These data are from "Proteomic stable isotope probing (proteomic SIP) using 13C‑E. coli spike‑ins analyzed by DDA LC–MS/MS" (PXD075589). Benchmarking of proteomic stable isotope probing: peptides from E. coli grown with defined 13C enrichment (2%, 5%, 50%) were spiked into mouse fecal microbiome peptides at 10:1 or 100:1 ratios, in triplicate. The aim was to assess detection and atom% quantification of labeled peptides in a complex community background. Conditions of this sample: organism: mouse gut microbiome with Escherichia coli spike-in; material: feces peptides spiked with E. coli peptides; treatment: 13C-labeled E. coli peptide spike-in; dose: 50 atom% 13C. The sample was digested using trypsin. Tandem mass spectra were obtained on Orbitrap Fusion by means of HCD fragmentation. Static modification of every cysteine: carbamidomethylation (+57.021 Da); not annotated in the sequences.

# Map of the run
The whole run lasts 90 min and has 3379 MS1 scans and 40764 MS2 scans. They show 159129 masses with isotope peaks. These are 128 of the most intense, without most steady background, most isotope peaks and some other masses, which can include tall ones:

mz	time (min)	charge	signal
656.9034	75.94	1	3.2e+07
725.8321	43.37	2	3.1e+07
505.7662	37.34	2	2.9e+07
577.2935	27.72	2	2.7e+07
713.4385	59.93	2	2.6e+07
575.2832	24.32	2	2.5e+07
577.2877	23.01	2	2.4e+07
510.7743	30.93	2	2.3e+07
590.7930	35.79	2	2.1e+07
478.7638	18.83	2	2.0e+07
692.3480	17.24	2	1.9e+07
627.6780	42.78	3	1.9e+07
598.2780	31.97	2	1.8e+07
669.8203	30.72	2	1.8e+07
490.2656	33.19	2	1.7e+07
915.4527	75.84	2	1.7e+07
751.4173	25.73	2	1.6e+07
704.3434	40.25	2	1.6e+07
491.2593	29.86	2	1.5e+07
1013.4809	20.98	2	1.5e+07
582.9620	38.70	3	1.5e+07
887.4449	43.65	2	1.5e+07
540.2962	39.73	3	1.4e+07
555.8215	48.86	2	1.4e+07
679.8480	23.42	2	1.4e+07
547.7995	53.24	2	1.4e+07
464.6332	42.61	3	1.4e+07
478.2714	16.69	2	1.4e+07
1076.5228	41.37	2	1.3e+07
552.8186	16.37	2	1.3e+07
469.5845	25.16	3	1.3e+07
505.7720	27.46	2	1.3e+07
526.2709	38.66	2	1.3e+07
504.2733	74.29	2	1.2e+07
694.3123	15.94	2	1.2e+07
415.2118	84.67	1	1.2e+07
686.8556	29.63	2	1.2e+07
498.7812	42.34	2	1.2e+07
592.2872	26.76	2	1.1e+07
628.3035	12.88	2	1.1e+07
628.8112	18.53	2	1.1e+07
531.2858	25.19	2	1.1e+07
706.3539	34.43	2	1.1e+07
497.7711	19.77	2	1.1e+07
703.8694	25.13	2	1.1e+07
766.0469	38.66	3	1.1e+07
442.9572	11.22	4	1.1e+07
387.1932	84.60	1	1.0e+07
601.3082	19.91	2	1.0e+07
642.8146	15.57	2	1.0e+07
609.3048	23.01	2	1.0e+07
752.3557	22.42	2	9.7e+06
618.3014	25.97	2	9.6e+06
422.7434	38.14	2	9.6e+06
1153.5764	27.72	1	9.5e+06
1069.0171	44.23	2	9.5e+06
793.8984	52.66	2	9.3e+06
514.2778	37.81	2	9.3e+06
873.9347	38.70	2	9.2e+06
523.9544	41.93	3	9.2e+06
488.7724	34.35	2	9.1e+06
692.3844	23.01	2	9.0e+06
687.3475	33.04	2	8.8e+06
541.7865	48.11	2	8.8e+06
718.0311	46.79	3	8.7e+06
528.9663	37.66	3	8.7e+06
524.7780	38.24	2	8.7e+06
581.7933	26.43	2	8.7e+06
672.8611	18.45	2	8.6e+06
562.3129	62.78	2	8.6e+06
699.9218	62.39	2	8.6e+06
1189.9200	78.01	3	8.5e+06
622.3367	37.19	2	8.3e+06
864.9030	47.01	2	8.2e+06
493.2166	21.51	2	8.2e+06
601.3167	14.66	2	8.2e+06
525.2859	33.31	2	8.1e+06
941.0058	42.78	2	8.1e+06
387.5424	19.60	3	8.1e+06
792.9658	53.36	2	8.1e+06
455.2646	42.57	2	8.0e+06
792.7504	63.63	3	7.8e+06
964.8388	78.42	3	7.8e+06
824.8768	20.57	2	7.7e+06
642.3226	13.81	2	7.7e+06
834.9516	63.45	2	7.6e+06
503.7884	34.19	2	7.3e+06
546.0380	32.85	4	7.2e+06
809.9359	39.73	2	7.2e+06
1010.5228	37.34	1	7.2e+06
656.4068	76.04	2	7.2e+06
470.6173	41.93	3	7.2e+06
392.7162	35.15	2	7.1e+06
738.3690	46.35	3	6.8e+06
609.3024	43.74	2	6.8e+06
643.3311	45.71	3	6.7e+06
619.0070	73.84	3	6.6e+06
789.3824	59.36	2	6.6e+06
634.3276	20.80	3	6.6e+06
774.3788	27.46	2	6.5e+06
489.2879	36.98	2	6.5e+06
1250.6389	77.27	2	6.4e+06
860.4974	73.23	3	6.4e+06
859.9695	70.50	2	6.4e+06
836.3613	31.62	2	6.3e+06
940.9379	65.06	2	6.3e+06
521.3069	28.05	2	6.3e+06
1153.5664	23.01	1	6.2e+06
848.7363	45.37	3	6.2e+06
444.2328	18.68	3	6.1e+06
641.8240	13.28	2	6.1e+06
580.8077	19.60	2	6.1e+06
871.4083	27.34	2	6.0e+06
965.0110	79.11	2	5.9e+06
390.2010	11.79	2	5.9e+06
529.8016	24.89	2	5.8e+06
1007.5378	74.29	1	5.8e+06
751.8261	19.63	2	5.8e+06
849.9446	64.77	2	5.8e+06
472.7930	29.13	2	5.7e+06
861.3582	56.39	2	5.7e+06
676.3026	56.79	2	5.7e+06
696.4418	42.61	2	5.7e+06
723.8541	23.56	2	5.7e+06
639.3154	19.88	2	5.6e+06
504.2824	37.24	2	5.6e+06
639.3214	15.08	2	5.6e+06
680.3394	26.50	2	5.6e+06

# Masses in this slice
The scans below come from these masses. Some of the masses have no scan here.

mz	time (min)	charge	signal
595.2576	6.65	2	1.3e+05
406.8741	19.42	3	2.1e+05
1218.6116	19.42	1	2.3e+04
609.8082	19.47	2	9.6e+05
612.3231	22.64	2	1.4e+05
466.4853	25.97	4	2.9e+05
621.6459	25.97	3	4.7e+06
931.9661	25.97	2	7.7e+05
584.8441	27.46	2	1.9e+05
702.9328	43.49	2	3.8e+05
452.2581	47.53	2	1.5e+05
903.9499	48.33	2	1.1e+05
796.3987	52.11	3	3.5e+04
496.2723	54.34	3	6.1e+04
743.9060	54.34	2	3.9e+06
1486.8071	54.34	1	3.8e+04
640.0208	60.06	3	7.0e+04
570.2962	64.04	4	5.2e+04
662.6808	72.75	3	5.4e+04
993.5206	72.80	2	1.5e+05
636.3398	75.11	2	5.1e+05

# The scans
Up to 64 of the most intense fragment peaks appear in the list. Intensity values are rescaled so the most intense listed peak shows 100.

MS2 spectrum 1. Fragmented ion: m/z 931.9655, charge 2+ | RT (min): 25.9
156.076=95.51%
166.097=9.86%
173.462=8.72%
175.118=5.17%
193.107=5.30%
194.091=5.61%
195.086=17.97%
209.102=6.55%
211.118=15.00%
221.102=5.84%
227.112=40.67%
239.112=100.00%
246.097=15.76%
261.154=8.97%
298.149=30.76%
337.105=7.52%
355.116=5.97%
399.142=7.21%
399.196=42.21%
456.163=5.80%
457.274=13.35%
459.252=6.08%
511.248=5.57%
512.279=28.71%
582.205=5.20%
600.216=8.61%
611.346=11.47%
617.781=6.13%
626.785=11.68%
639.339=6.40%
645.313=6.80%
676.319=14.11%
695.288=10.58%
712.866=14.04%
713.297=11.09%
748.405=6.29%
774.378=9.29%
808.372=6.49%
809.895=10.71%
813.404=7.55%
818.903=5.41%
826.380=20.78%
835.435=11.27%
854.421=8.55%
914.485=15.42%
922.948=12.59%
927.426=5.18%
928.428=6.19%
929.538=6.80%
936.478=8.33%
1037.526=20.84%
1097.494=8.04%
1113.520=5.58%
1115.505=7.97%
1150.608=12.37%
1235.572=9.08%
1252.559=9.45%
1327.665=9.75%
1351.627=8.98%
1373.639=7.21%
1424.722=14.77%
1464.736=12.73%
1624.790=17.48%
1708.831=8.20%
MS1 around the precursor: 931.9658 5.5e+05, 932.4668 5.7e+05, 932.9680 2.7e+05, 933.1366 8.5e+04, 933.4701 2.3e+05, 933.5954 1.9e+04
Best candidate: HTCGGSLITTSHVLTAAH [99%]
Peak annotations: y1 156.076 | y2-H2O 209.102 | a2 211.118 | b2-H2O 221.102 | y2 227.112 | b2 239.112 | y3 298.149 | b3 399.142 | y4 399.196 | b4 456.163 | y5 512.279 | b6-H2O 582.205 | b6 600.216 | y6 611.346 | b12-H2O 2+ 617.781 | b12 2+ 626.785 | b13 2+ 676.319 | b7-H2O 695.288 | b7 713.297 | y7 748.405 | b15-H2O 2+ 774.378 | b8-H2O 808.372 | b16-H2O 2+ 809.895 | b16 2+ 818.903 | b8 826.380 | y8 835.435 | b17 2+ 854.421 | prec-H2O 2+ 922.948 | b9 927.426 | y9 936.478 | y10 1037.526 | b11-H2O 1097.494 | b11 1115.505 | y11 1150.608 | b12 1252.559 | b13 1351.627 | y16 1624.790

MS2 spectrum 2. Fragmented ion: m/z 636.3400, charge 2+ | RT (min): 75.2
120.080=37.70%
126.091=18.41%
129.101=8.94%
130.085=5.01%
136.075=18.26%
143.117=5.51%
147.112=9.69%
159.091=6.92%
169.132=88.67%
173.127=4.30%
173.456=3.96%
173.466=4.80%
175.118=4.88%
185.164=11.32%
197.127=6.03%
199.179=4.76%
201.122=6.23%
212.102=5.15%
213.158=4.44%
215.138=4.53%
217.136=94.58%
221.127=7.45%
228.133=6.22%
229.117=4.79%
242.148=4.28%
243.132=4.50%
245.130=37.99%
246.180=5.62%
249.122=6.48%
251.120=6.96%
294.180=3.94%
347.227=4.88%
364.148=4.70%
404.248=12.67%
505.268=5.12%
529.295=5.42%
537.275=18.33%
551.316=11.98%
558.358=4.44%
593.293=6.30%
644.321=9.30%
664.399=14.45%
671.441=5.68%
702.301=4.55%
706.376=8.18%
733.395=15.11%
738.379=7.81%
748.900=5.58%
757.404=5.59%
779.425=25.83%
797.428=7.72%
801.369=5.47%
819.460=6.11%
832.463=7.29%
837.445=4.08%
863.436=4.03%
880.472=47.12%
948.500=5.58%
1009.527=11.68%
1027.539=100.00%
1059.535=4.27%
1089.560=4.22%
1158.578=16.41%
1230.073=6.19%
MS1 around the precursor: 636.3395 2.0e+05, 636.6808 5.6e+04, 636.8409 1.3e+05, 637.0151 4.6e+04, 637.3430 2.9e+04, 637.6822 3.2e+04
Best candidate: LMFTDLFGTVK [99%]
Peak annotations: immonium F 120.080 | y1-H2O 129.101 | y1-NH3 130.085 | y1 147.112 | TV-CO internal 173.127 | TV internal 201.122 | a2 217.136 | FT-CO internal 221.127 | DL internal 229.117 | b2 245.130 | y2 246.180 | FT internal 249.122 | y3 347.227 | FTD internal 364.148 | y4 404.248 | y9-H2O 2+ 505.268 | y5 551.316 | y6 664.399 | y7 779.425 | y8 880.472 | y9-H2O 1009.527 | y9 1027.539 | y10 1158.578

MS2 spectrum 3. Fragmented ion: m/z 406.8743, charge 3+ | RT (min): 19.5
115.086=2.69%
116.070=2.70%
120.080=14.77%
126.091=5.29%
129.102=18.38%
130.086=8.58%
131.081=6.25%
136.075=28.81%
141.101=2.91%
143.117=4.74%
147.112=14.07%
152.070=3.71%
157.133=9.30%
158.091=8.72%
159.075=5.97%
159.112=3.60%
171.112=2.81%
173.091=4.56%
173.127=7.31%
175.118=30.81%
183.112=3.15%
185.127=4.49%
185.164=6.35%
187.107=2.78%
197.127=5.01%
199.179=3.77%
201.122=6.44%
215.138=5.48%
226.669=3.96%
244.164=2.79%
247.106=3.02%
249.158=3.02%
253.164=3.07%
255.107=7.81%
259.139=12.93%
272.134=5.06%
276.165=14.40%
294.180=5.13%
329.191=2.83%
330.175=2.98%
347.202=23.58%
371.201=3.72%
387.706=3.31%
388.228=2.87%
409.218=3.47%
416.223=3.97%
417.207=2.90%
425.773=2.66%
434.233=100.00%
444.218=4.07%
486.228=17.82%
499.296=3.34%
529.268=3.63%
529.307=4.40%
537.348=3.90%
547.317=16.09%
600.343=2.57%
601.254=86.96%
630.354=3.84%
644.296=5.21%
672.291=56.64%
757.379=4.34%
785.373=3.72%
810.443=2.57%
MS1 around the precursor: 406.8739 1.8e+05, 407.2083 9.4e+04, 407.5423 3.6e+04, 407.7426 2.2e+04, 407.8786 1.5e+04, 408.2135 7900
Best candidate: DRVDDALSATR [99%]
Peak annotations: SA-CO internal 131.081 | AL-CO internal 157.133 | y1-NH3 158.091 | SA internal 159.075 | AT internal 173.091 | LS-CO internal 173.127 | y1 175.118 | LS-H2O internal 183.112 | AL internal 185.127 | LS internal 201.122 | b2-NH3 255.107 | y2-NH3 259.139 | b2 272.134 | y2 276.165 | y3-H2O 329.191 | y3-NH3 330.175 | y3 347.202 | b3 371.201 | y4-H2O 416.223 | y4-NH3 417.207 | y4 434.233 | b4 486.228 | y5-H2O 529.307 | y5 547.317 | y6-H2O 600.343 | b5 601.254 | a6 644.296 | b6 672.291 | a7 757.379 | b7 785.373

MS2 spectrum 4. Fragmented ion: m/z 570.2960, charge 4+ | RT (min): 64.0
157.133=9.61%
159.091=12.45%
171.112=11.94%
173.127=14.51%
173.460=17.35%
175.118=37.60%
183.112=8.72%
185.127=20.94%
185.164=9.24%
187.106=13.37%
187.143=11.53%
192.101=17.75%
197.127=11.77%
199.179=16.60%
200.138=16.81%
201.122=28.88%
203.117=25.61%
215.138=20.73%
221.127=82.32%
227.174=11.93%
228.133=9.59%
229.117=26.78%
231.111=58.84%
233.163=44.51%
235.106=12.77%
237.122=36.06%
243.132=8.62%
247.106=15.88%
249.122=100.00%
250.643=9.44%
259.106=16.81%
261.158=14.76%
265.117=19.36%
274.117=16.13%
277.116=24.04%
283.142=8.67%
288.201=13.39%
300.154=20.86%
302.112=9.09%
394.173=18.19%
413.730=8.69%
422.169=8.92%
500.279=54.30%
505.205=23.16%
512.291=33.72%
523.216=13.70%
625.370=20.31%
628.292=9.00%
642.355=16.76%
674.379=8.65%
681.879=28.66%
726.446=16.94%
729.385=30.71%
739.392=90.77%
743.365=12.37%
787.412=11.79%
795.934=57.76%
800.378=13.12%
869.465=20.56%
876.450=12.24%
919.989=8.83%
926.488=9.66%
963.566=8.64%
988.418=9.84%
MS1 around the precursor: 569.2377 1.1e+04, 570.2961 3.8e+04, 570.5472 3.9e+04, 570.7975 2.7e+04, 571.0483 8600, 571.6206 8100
Best candidate: EFYTFLDNERPQILSHIR [99%]
Peak annotations: y1 175.118 | a2 249.122 | b2-H2O 259.106 | b2 277.116 | y2 288.201 | b3-H2O 422.169 | y4 512.291 | b4-H2O 523.216 | y5 625.370 | y11 2+ 681.879 | y12 2+ 739.392 | y13 2+ 795.934 | y14 2+ 869.465 | y15 2+ 919.989 | y8 963.566

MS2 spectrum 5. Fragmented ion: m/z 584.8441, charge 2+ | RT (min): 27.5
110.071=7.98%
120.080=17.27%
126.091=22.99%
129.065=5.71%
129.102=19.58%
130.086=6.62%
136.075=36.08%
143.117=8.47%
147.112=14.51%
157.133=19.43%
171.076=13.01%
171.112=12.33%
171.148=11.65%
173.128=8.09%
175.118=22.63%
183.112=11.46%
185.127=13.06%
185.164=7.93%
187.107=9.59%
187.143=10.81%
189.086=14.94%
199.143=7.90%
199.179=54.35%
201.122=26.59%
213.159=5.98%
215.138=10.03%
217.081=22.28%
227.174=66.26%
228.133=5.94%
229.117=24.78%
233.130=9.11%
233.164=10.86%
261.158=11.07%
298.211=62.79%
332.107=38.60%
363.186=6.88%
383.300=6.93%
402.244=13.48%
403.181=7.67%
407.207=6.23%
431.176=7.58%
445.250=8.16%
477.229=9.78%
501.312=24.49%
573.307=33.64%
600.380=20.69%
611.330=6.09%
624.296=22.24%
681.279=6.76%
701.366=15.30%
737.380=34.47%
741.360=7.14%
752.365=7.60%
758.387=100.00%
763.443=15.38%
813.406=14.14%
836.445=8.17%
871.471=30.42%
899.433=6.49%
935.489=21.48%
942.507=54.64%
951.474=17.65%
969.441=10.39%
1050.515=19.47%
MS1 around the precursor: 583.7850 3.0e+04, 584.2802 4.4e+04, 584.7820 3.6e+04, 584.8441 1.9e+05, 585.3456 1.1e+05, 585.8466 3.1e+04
Best candidate: ILAIGQGAGNVR [99%]
Peak annotations: y1 175.118 | a2 199.179 | b2 227.174 | b3 298.211 | y4 445.250 | y6 573.307 | y7 701.366 | y8-NH3 741.360 | y8 758.387 | b9-H2O 763.443 | y9 871.471 | y10 942.507

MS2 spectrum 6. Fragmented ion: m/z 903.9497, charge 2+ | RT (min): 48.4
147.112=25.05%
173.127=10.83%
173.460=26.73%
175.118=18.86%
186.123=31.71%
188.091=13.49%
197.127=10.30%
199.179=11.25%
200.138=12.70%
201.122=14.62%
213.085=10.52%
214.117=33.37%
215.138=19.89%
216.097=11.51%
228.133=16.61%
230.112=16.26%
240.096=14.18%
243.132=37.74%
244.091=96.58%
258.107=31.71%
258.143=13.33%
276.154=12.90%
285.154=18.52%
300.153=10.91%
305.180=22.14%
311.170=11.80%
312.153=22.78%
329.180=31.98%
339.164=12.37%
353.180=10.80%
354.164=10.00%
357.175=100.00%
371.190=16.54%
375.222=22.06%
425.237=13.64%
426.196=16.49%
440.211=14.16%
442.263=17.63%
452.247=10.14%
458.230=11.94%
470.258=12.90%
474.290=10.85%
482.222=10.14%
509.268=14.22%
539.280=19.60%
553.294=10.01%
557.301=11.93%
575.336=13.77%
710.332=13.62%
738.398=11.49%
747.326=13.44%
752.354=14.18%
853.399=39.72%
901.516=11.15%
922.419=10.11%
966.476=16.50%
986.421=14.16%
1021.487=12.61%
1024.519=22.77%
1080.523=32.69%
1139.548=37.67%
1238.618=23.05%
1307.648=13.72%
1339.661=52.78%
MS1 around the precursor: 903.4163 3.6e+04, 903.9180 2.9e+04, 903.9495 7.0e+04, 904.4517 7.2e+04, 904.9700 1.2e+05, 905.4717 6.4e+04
Best candidate: QELENINITNEGFSAK [99%]
Peak annotations: y1 147.112 | y2-H2O 200.138 | y2-NH3 201.122 | a2 230.112 | b2-H2O 240.096 | b2 258.107 | y3 305.180 | NIT-H2O internal 311.170 | NIT internal 329.180 | LEN-H2O internal 339.164 | b3-H2O 353.180 | b3-NH3 354.164 | LEN internal 357.175 | b3 371.190 | INIT internal 442.263 | y4 452.247 | LENI internal 470.258 | b4-H2O 482.222 | y5 509.268 | b6-NH3 710.332 | y7 752.354 | y8 853.399 | y9 966.476 | y10 1080.523 | y12 1307.648

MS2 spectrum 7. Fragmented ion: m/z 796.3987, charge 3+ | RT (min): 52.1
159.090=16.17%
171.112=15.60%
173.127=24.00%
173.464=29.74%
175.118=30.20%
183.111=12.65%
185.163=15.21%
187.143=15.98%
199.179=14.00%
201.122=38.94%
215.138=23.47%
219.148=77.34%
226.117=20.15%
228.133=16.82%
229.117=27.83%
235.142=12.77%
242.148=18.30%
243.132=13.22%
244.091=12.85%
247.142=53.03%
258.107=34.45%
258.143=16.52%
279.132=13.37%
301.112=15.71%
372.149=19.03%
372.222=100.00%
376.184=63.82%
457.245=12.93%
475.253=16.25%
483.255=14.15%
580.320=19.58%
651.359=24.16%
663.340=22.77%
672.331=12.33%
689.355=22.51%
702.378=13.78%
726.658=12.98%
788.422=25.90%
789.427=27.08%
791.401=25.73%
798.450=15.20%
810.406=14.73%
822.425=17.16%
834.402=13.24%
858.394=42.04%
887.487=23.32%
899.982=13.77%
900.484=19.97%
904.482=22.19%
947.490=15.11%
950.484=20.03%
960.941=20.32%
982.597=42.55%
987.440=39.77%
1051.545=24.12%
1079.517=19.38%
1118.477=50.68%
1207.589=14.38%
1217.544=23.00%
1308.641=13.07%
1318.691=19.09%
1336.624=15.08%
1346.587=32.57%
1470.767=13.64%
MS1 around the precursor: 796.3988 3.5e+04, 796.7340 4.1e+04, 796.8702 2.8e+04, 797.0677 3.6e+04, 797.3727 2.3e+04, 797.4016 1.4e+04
Best candidate: RFYLAGNQEQEFLQYQPQK [99%]
Peak annotations: LAG internal 242.148 | y2-NH3 258.143 | NQE internal 372.149 | y3 372.222 | y4-NH3 483.255 | b4 580.320 | b5 651.359 | y5 663.340 | y6 791.401 | b7 822.425 | y7 904.482 | b8 950.484 | y8 1051.545 | b9 1079.517 | b10 1207.589 | y10 1308.641 | b11 1336.624

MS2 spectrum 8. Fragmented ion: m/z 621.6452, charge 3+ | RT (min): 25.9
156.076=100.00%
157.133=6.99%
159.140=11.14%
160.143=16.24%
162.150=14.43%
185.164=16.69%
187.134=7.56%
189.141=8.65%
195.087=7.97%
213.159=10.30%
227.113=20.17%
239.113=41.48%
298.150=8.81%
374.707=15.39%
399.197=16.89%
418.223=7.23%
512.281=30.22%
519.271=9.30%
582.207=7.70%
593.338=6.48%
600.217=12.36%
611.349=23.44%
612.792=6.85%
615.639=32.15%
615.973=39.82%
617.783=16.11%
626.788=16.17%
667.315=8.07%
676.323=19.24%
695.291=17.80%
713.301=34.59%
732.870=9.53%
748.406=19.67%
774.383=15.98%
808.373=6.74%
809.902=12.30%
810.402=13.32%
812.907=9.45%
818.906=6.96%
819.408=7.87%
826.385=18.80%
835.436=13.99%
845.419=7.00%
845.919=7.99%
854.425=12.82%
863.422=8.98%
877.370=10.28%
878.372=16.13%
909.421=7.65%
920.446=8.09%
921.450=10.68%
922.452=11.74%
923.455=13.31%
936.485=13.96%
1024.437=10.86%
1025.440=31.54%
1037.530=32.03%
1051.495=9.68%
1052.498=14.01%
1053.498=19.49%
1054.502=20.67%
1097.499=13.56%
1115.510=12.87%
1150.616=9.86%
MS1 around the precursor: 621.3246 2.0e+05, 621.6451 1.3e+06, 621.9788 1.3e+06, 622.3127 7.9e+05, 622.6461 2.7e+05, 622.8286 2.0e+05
The same neutral mass as scan 1, at another charge and at about the same time. The peaks in common include scan 1's y4, y5, y6, y7, y8, y9, y10 and y11.
Best candidate: HTCGGSLITTSHVLTAAH [99%]
Peak annotations: y1 156.076 | VL-CO internal 185.164 | VL internal 213.159 | y2 227.113 | b2 239.113 | y3 298.150 | y7 2+ 374.707 | y4 399.197 | y8 2+ 418.223 | y5 512.281 | y10 2+ 519.271 | b6-H2O 582.207 | y6-H2O 593.338 | b6 600.217 | y6 611.349 | prec-H2O 3+ 615.639 | prec-H2O 3+ isotope 615.973 | b12-H2O 2+ 617.783 | b12 2+ 626.788 | b13-H2O 2+ 667.315 | b13 2+ 676.323 | b7-H2O 695.291 | b7 713.301 | b14 2+ 732.870 | y7 748.406 | b15-H2O 2+ 774.383 | b8-H2O 808.373 | b16-H2O 2+ 809.902 | b16-H2O 2+ isotope 810.402 | y16 2+ 812.907 | b16 2+ 818.906 | b16 2+ isotope 819.408 | b8 826.385 | y8 835.436 | b17-H2O 2+ 845.419 | b17-H2O 2+ isotope 845.919 | b17 2+ 854.425 | y17 2+ 863.422 | b9-H2O 909.421 | y9 936.485 | y10 1037.530 | b11-H2O 1097.499 | b11 1115.510 | y11 1150.616

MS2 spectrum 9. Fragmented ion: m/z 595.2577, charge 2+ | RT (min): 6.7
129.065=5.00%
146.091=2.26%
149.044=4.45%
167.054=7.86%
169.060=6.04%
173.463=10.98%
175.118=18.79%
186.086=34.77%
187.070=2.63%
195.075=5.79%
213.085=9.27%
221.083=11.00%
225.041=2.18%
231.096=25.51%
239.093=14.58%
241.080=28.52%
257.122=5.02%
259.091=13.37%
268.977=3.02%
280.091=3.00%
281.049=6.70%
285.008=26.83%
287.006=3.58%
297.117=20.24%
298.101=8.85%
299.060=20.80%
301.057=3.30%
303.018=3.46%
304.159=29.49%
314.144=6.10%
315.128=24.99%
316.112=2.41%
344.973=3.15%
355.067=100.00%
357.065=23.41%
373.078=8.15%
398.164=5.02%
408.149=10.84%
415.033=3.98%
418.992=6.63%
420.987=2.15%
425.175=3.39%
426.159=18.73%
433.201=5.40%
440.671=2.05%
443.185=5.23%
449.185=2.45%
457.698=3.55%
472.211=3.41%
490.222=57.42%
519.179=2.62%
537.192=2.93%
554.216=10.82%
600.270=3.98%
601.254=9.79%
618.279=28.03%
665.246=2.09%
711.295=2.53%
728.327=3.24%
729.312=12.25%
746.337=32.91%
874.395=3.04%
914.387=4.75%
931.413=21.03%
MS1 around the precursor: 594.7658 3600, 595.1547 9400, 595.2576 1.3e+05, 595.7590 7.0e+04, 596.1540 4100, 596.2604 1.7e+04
Best candidate: EEGQQQGEER [99%]
Peak annotations: EG-H2O internal 169.060 | y1 175.118 | GQ internal 186.086 | EG internal 187.070 | a2 231.096 | b2-H2O 241.080 | QQ internal 257.122 | b2 259.091 | EGQ-H2O internal 297.117 | b3-H2O 298.101 | y2 304.159 | GQQ internal 314.144 | EGQ internal 315.128 | b3 316.112 | b4-H2O 426.159 | y3 433.201 | EGQQ internal 443.185 | y8-NH3 2+ 457.698 | y4-H2O 472.211 | y4 490.222 | b5-H2O 554.216 | y5-H2O 600.270 | y5-NH3 601.254 | y5 618.279 | y6-H2O 728.327 | y6-NH3 729.312 | y6 746.337 | y7 874.395 | y8-NH3 914.387 | y8 931.413

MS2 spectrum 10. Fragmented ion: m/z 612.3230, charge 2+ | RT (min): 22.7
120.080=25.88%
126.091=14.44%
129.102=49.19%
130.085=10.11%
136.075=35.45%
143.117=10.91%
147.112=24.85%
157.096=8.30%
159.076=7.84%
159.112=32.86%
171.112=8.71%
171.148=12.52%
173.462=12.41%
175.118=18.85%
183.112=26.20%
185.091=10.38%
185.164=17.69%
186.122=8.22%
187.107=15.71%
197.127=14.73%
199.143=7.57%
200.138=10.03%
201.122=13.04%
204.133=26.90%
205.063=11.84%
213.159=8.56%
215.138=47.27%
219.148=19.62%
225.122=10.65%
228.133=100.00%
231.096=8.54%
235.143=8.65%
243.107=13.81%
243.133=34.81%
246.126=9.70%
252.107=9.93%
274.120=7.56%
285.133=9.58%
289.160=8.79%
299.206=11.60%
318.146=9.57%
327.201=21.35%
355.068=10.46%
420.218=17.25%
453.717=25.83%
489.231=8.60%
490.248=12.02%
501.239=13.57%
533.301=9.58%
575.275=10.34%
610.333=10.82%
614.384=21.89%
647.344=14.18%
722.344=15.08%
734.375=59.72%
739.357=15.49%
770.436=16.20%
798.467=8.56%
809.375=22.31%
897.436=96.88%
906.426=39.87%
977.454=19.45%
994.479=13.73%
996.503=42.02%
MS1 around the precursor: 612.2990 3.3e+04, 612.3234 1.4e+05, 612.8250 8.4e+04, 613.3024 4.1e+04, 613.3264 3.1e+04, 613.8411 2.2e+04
Best candidate: GAVVYSNLSSAR [99%]
Peak annotations: immonium Y 136.075 | y1 175.118 | a3 200.138 | b3 228.133 | a4 299.206 | b4 327.201 | y4 420.218 | y9-NH3 2+ 490.248 | y5 533.301 | y6 647.344 | y7 734.375 | y8 897.436 | y9 996.503

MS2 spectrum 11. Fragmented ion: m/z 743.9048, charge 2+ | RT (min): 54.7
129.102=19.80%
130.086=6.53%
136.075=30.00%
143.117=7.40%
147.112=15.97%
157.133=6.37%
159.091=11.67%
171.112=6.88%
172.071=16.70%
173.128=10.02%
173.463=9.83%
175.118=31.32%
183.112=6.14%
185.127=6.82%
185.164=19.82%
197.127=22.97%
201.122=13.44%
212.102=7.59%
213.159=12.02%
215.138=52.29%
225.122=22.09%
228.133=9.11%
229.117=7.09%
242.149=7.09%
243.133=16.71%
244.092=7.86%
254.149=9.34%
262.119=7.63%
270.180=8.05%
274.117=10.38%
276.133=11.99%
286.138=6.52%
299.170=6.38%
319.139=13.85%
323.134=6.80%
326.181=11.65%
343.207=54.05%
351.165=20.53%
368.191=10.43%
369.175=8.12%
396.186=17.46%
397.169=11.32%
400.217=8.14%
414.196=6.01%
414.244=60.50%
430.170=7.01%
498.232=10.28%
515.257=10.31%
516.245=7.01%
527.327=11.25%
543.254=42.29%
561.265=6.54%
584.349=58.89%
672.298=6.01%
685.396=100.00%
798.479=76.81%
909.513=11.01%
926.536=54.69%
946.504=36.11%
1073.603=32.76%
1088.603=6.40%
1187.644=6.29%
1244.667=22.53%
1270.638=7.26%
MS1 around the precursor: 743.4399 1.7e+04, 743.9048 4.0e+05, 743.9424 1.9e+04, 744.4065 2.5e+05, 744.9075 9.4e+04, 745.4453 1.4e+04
Best candidate: ELGNFQLTGIAPAR [99%]
Peak annotations: LG-CO internal 143.117 | IA-CO internal 157.133 | LG internal 171.112 | GN internal 172.071 | y1 175.118 | IA internal 185.127 | a2 215.138 | b2-H2O 225.122 | QL internal 242.149 | b2 243.133 | NF internal 262.119 | FQ internal 276.133 | GNF internal 319.139 | y3-NH3 326.181 | y3 343.207 | b4-H2O 396.186 | b4-NH3 397.169 | QLTG internal 400.217 | b4 414.196 | y4 414.244 | y5 527.327 | b5-H2O 543.254 | b5 561.265 | y6 584.349 | b6-NH3 672.298 | y7 685.396 | y8 798.479 | y9-NH3 909.513 | y9 926.536 | y10 1073.603 | y11 1187.644 | y12 1244.667

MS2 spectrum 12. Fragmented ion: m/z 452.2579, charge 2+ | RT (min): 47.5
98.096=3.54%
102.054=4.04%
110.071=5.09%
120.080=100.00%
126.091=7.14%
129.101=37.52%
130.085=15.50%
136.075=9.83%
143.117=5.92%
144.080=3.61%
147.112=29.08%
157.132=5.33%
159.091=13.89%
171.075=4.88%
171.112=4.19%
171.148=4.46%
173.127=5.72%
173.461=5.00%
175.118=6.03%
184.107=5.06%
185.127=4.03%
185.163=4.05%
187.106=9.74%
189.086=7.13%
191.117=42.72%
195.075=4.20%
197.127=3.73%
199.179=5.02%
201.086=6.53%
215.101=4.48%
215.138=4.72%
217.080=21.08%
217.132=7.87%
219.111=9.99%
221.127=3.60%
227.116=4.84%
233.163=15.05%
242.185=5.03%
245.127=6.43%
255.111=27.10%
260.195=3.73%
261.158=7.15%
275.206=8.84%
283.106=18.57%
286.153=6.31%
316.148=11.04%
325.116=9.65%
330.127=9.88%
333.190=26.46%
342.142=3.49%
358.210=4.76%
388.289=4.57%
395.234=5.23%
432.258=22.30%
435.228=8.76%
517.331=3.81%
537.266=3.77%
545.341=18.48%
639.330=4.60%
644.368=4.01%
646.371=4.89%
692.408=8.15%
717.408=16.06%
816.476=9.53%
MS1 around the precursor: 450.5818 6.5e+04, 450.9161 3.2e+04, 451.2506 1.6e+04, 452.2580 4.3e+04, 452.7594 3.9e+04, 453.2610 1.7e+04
Best candidate: NPFIVWK [98%]
Peak annotations: immonium F 120.080 | y1-H2O 129.101 | y1-NH3 130.085 | y1 147.112 | immonium W 159.091 | a2 184.107 | b2-NH3 195.075 | y2 333.190 | b3-NH3 342.142 | PFI internal 358.210 | y6 2+ 395.234 | y3 432.258 | y4 545.341 | y5 692.408

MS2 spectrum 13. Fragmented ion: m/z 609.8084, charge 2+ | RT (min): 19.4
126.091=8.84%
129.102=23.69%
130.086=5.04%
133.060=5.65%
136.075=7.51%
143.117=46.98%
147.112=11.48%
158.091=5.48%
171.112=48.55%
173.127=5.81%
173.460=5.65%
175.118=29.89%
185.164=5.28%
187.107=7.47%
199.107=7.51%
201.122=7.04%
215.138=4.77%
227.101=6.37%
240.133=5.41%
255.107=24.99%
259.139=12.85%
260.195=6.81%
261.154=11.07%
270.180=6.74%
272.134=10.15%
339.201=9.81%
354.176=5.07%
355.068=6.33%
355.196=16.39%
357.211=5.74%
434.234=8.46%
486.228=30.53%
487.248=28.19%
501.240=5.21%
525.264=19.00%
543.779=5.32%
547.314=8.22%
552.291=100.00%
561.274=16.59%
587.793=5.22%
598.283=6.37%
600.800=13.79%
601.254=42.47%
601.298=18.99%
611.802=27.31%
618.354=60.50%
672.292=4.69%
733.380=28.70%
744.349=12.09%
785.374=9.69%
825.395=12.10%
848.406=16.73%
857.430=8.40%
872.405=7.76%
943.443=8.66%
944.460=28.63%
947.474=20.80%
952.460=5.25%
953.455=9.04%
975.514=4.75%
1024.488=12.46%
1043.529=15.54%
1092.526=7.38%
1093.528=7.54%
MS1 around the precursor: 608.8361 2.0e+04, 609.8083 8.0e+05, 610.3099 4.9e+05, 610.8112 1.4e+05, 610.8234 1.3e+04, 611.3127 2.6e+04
Same neutral mass as scan 3, in a different charge state and at about the same time. Recurring here: that scan's b2, b4, b5, b6, b7, y1, y4 and y5.
Best candidate: DRVDDALSATR [99%]
Peak annotations: y1-NH3 158.091 | LS-CO internal 173.127 | y1 175.118 | LS internal 201.122 | b2-NH3 255.107 | y2-NH3 259.139 | b2 272.134 | b3-NH3 354.176 | y4 434.234 | b4 486.228 | y10-NH3 2+ 543.779 | y5 547.314 | y10 2+ 552.291 | prec-H2O 2+ 600.800 | b5 601.254 | prec-H2O 2+ isotope 601.298 | y6 618.354 | b6 672.292 | y7 733.380 | b7 785.374 | y8 848.406 | b8 872.405 | b9 943.443 | y9 947.474

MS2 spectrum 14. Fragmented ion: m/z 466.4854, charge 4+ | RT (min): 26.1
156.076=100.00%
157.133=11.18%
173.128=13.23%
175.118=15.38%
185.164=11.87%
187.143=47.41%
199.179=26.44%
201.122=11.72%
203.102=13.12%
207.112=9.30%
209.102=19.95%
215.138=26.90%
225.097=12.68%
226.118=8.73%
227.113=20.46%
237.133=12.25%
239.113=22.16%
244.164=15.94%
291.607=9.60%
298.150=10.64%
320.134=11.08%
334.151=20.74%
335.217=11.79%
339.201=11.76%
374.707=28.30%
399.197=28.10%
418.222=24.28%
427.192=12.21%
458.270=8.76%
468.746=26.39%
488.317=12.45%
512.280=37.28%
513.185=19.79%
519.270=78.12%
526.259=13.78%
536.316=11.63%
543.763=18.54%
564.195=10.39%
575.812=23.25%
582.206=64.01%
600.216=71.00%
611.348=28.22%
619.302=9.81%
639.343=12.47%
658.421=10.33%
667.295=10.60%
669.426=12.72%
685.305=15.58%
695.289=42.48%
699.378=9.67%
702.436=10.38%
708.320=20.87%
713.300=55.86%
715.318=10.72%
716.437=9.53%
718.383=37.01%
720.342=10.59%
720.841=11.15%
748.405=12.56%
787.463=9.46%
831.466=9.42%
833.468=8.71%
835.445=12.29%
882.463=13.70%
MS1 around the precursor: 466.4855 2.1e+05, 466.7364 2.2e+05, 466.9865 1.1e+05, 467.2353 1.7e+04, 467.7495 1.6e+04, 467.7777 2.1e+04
The same neutral mass as scan 8, in a different charge state and at about the same time. Recurring here: that scan's y4, y5, y6, y7, y7 2+, y8, y8 2+ and y10 2+.
Best candidate: HTCGGSLITTSHVLTAAH [99%]
Peak annotations: y1 156.076 | SL-CO internal 173.128 | IT-CO internal 187.143 | SL internal 201.122 | TT internal 203.102 | y2-H2O 209.102 | IT internal 215.138 | SH internal 225.097 | y2 227.113 | HV internal 237.133 | b2 239.113 | b6-H2O 2+ 291.607 | y3 298.150 | y7 2+ 374.707 | y4 399.197 | y8 2+ 418.222 | TTSH internal 427.192 | y9 2+ 468.746 | y5 512.280 | b5 513.185 | y10 2+ 519.270 | y11 2+ 575.812 | b6-H2O 582.206 | b6 600.216 | y6 611.348 | a7 685.305 | b7-H2O 695.289 | b7 713.300 | y7 748.405 | y8 835.445

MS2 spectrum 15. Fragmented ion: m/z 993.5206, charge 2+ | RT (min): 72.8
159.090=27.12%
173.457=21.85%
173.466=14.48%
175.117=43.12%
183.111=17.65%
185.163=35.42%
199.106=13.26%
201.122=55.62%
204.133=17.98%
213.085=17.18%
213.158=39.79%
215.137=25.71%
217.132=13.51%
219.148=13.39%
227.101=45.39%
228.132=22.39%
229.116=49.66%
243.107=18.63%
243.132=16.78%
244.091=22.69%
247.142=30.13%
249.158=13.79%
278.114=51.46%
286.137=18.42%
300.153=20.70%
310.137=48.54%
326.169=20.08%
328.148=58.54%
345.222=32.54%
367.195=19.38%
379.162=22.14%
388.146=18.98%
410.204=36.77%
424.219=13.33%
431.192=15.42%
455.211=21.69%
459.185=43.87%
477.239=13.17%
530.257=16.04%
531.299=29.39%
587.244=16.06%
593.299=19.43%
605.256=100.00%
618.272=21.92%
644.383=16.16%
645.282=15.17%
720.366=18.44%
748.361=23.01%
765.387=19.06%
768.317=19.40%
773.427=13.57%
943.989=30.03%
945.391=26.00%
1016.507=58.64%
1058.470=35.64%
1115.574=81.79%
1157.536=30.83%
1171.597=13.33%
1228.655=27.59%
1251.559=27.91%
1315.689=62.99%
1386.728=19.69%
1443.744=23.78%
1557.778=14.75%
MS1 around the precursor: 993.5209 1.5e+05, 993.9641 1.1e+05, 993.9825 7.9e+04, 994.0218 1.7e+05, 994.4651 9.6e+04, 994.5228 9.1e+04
Best candidate: VLTDNGASIVNEEIWGLR [99%]
Peak annotations: immonium W 159.090 | y1 175.117 | a2 185.163 | b2 213.158 | NGA internal 243.107 | y3 345.222 | TDNG internal 388.146 | y4 531.299 | y5 644.383 | y6 773.427 | y8 1016.507 | y9 1115.574 | y10 1228.655 | y11 1315.689 | y12 1386.728 | y13 1443.744 | y14 1557.778

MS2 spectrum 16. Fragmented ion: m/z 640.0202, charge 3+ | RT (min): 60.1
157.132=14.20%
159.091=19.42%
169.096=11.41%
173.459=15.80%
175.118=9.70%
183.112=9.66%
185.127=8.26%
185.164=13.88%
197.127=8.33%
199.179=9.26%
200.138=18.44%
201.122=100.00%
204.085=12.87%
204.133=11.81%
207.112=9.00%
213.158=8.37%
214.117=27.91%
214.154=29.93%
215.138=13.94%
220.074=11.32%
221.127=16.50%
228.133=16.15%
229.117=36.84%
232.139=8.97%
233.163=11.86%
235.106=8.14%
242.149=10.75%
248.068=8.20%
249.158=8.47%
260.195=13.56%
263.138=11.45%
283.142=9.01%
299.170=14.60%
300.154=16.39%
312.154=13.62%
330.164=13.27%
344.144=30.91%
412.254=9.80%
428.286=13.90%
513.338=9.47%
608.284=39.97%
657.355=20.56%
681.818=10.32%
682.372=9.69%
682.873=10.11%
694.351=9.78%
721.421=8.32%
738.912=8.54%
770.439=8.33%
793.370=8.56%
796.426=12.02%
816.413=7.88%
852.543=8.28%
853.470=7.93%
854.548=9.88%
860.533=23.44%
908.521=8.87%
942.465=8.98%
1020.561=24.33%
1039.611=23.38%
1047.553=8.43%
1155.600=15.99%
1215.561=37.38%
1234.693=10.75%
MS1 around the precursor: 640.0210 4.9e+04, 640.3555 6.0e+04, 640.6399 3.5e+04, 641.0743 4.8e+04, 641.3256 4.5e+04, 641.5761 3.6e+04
Best candidate: AAALDIETICPLHGPVLK [99%]
Peak annotations: b3 214.117 | y2 260.195 | y5 513.338 | y12 2+ 682.372 | y12 2+ isotope 682.873 | b13-H2O 2+ 694.351 | y13 2+ 738.912 | y14 2+ 796.426 | y8 860.533 | y9 1020.561 | y11 1234.693

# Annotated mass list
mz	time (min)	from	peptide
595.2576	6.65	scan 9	EEGQQQGEER
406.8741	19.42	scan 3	DRVDDALSATR
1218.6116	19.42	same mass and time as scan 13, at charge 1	DRVDDALSATR
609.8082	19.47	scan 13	DRVDDALSATR
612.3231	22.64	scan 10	GAVVYSNLSSAR
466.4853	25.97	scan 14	HTCGGSLITTSHVLTAAH
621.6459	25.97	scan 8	HTCGGSLITTSHVLTAAH
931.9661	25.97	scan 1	HTCGGSLITTSHVLTAAH
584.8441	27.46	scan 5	ILAIGQGAGNVR
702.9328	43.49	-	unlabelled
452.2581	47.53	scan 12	NPFIVWK
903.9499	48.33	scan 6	QELENINITNEGFSAK
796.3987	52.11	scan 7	RFYLAGNQEQEFLQYQPQK
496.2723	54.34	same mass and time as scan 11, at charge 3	ELGNFQLTGIAPAR
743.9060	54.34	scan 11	ELGNFQLTGIAPAR
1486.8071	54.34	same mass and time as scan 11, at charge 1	ELGNFQLTGIAPAR
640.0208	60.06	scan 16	AAALDIETICPLHGPVLK
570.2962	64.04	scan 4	EFYTFLDNERPQILSHIR
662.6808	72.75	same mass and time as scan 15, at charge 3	VLTDNGASIVNEEIWGLR
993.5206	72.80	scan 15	VLTDNGASIVNEEIWGLR
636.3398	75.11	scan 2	LMFTDLFGTVK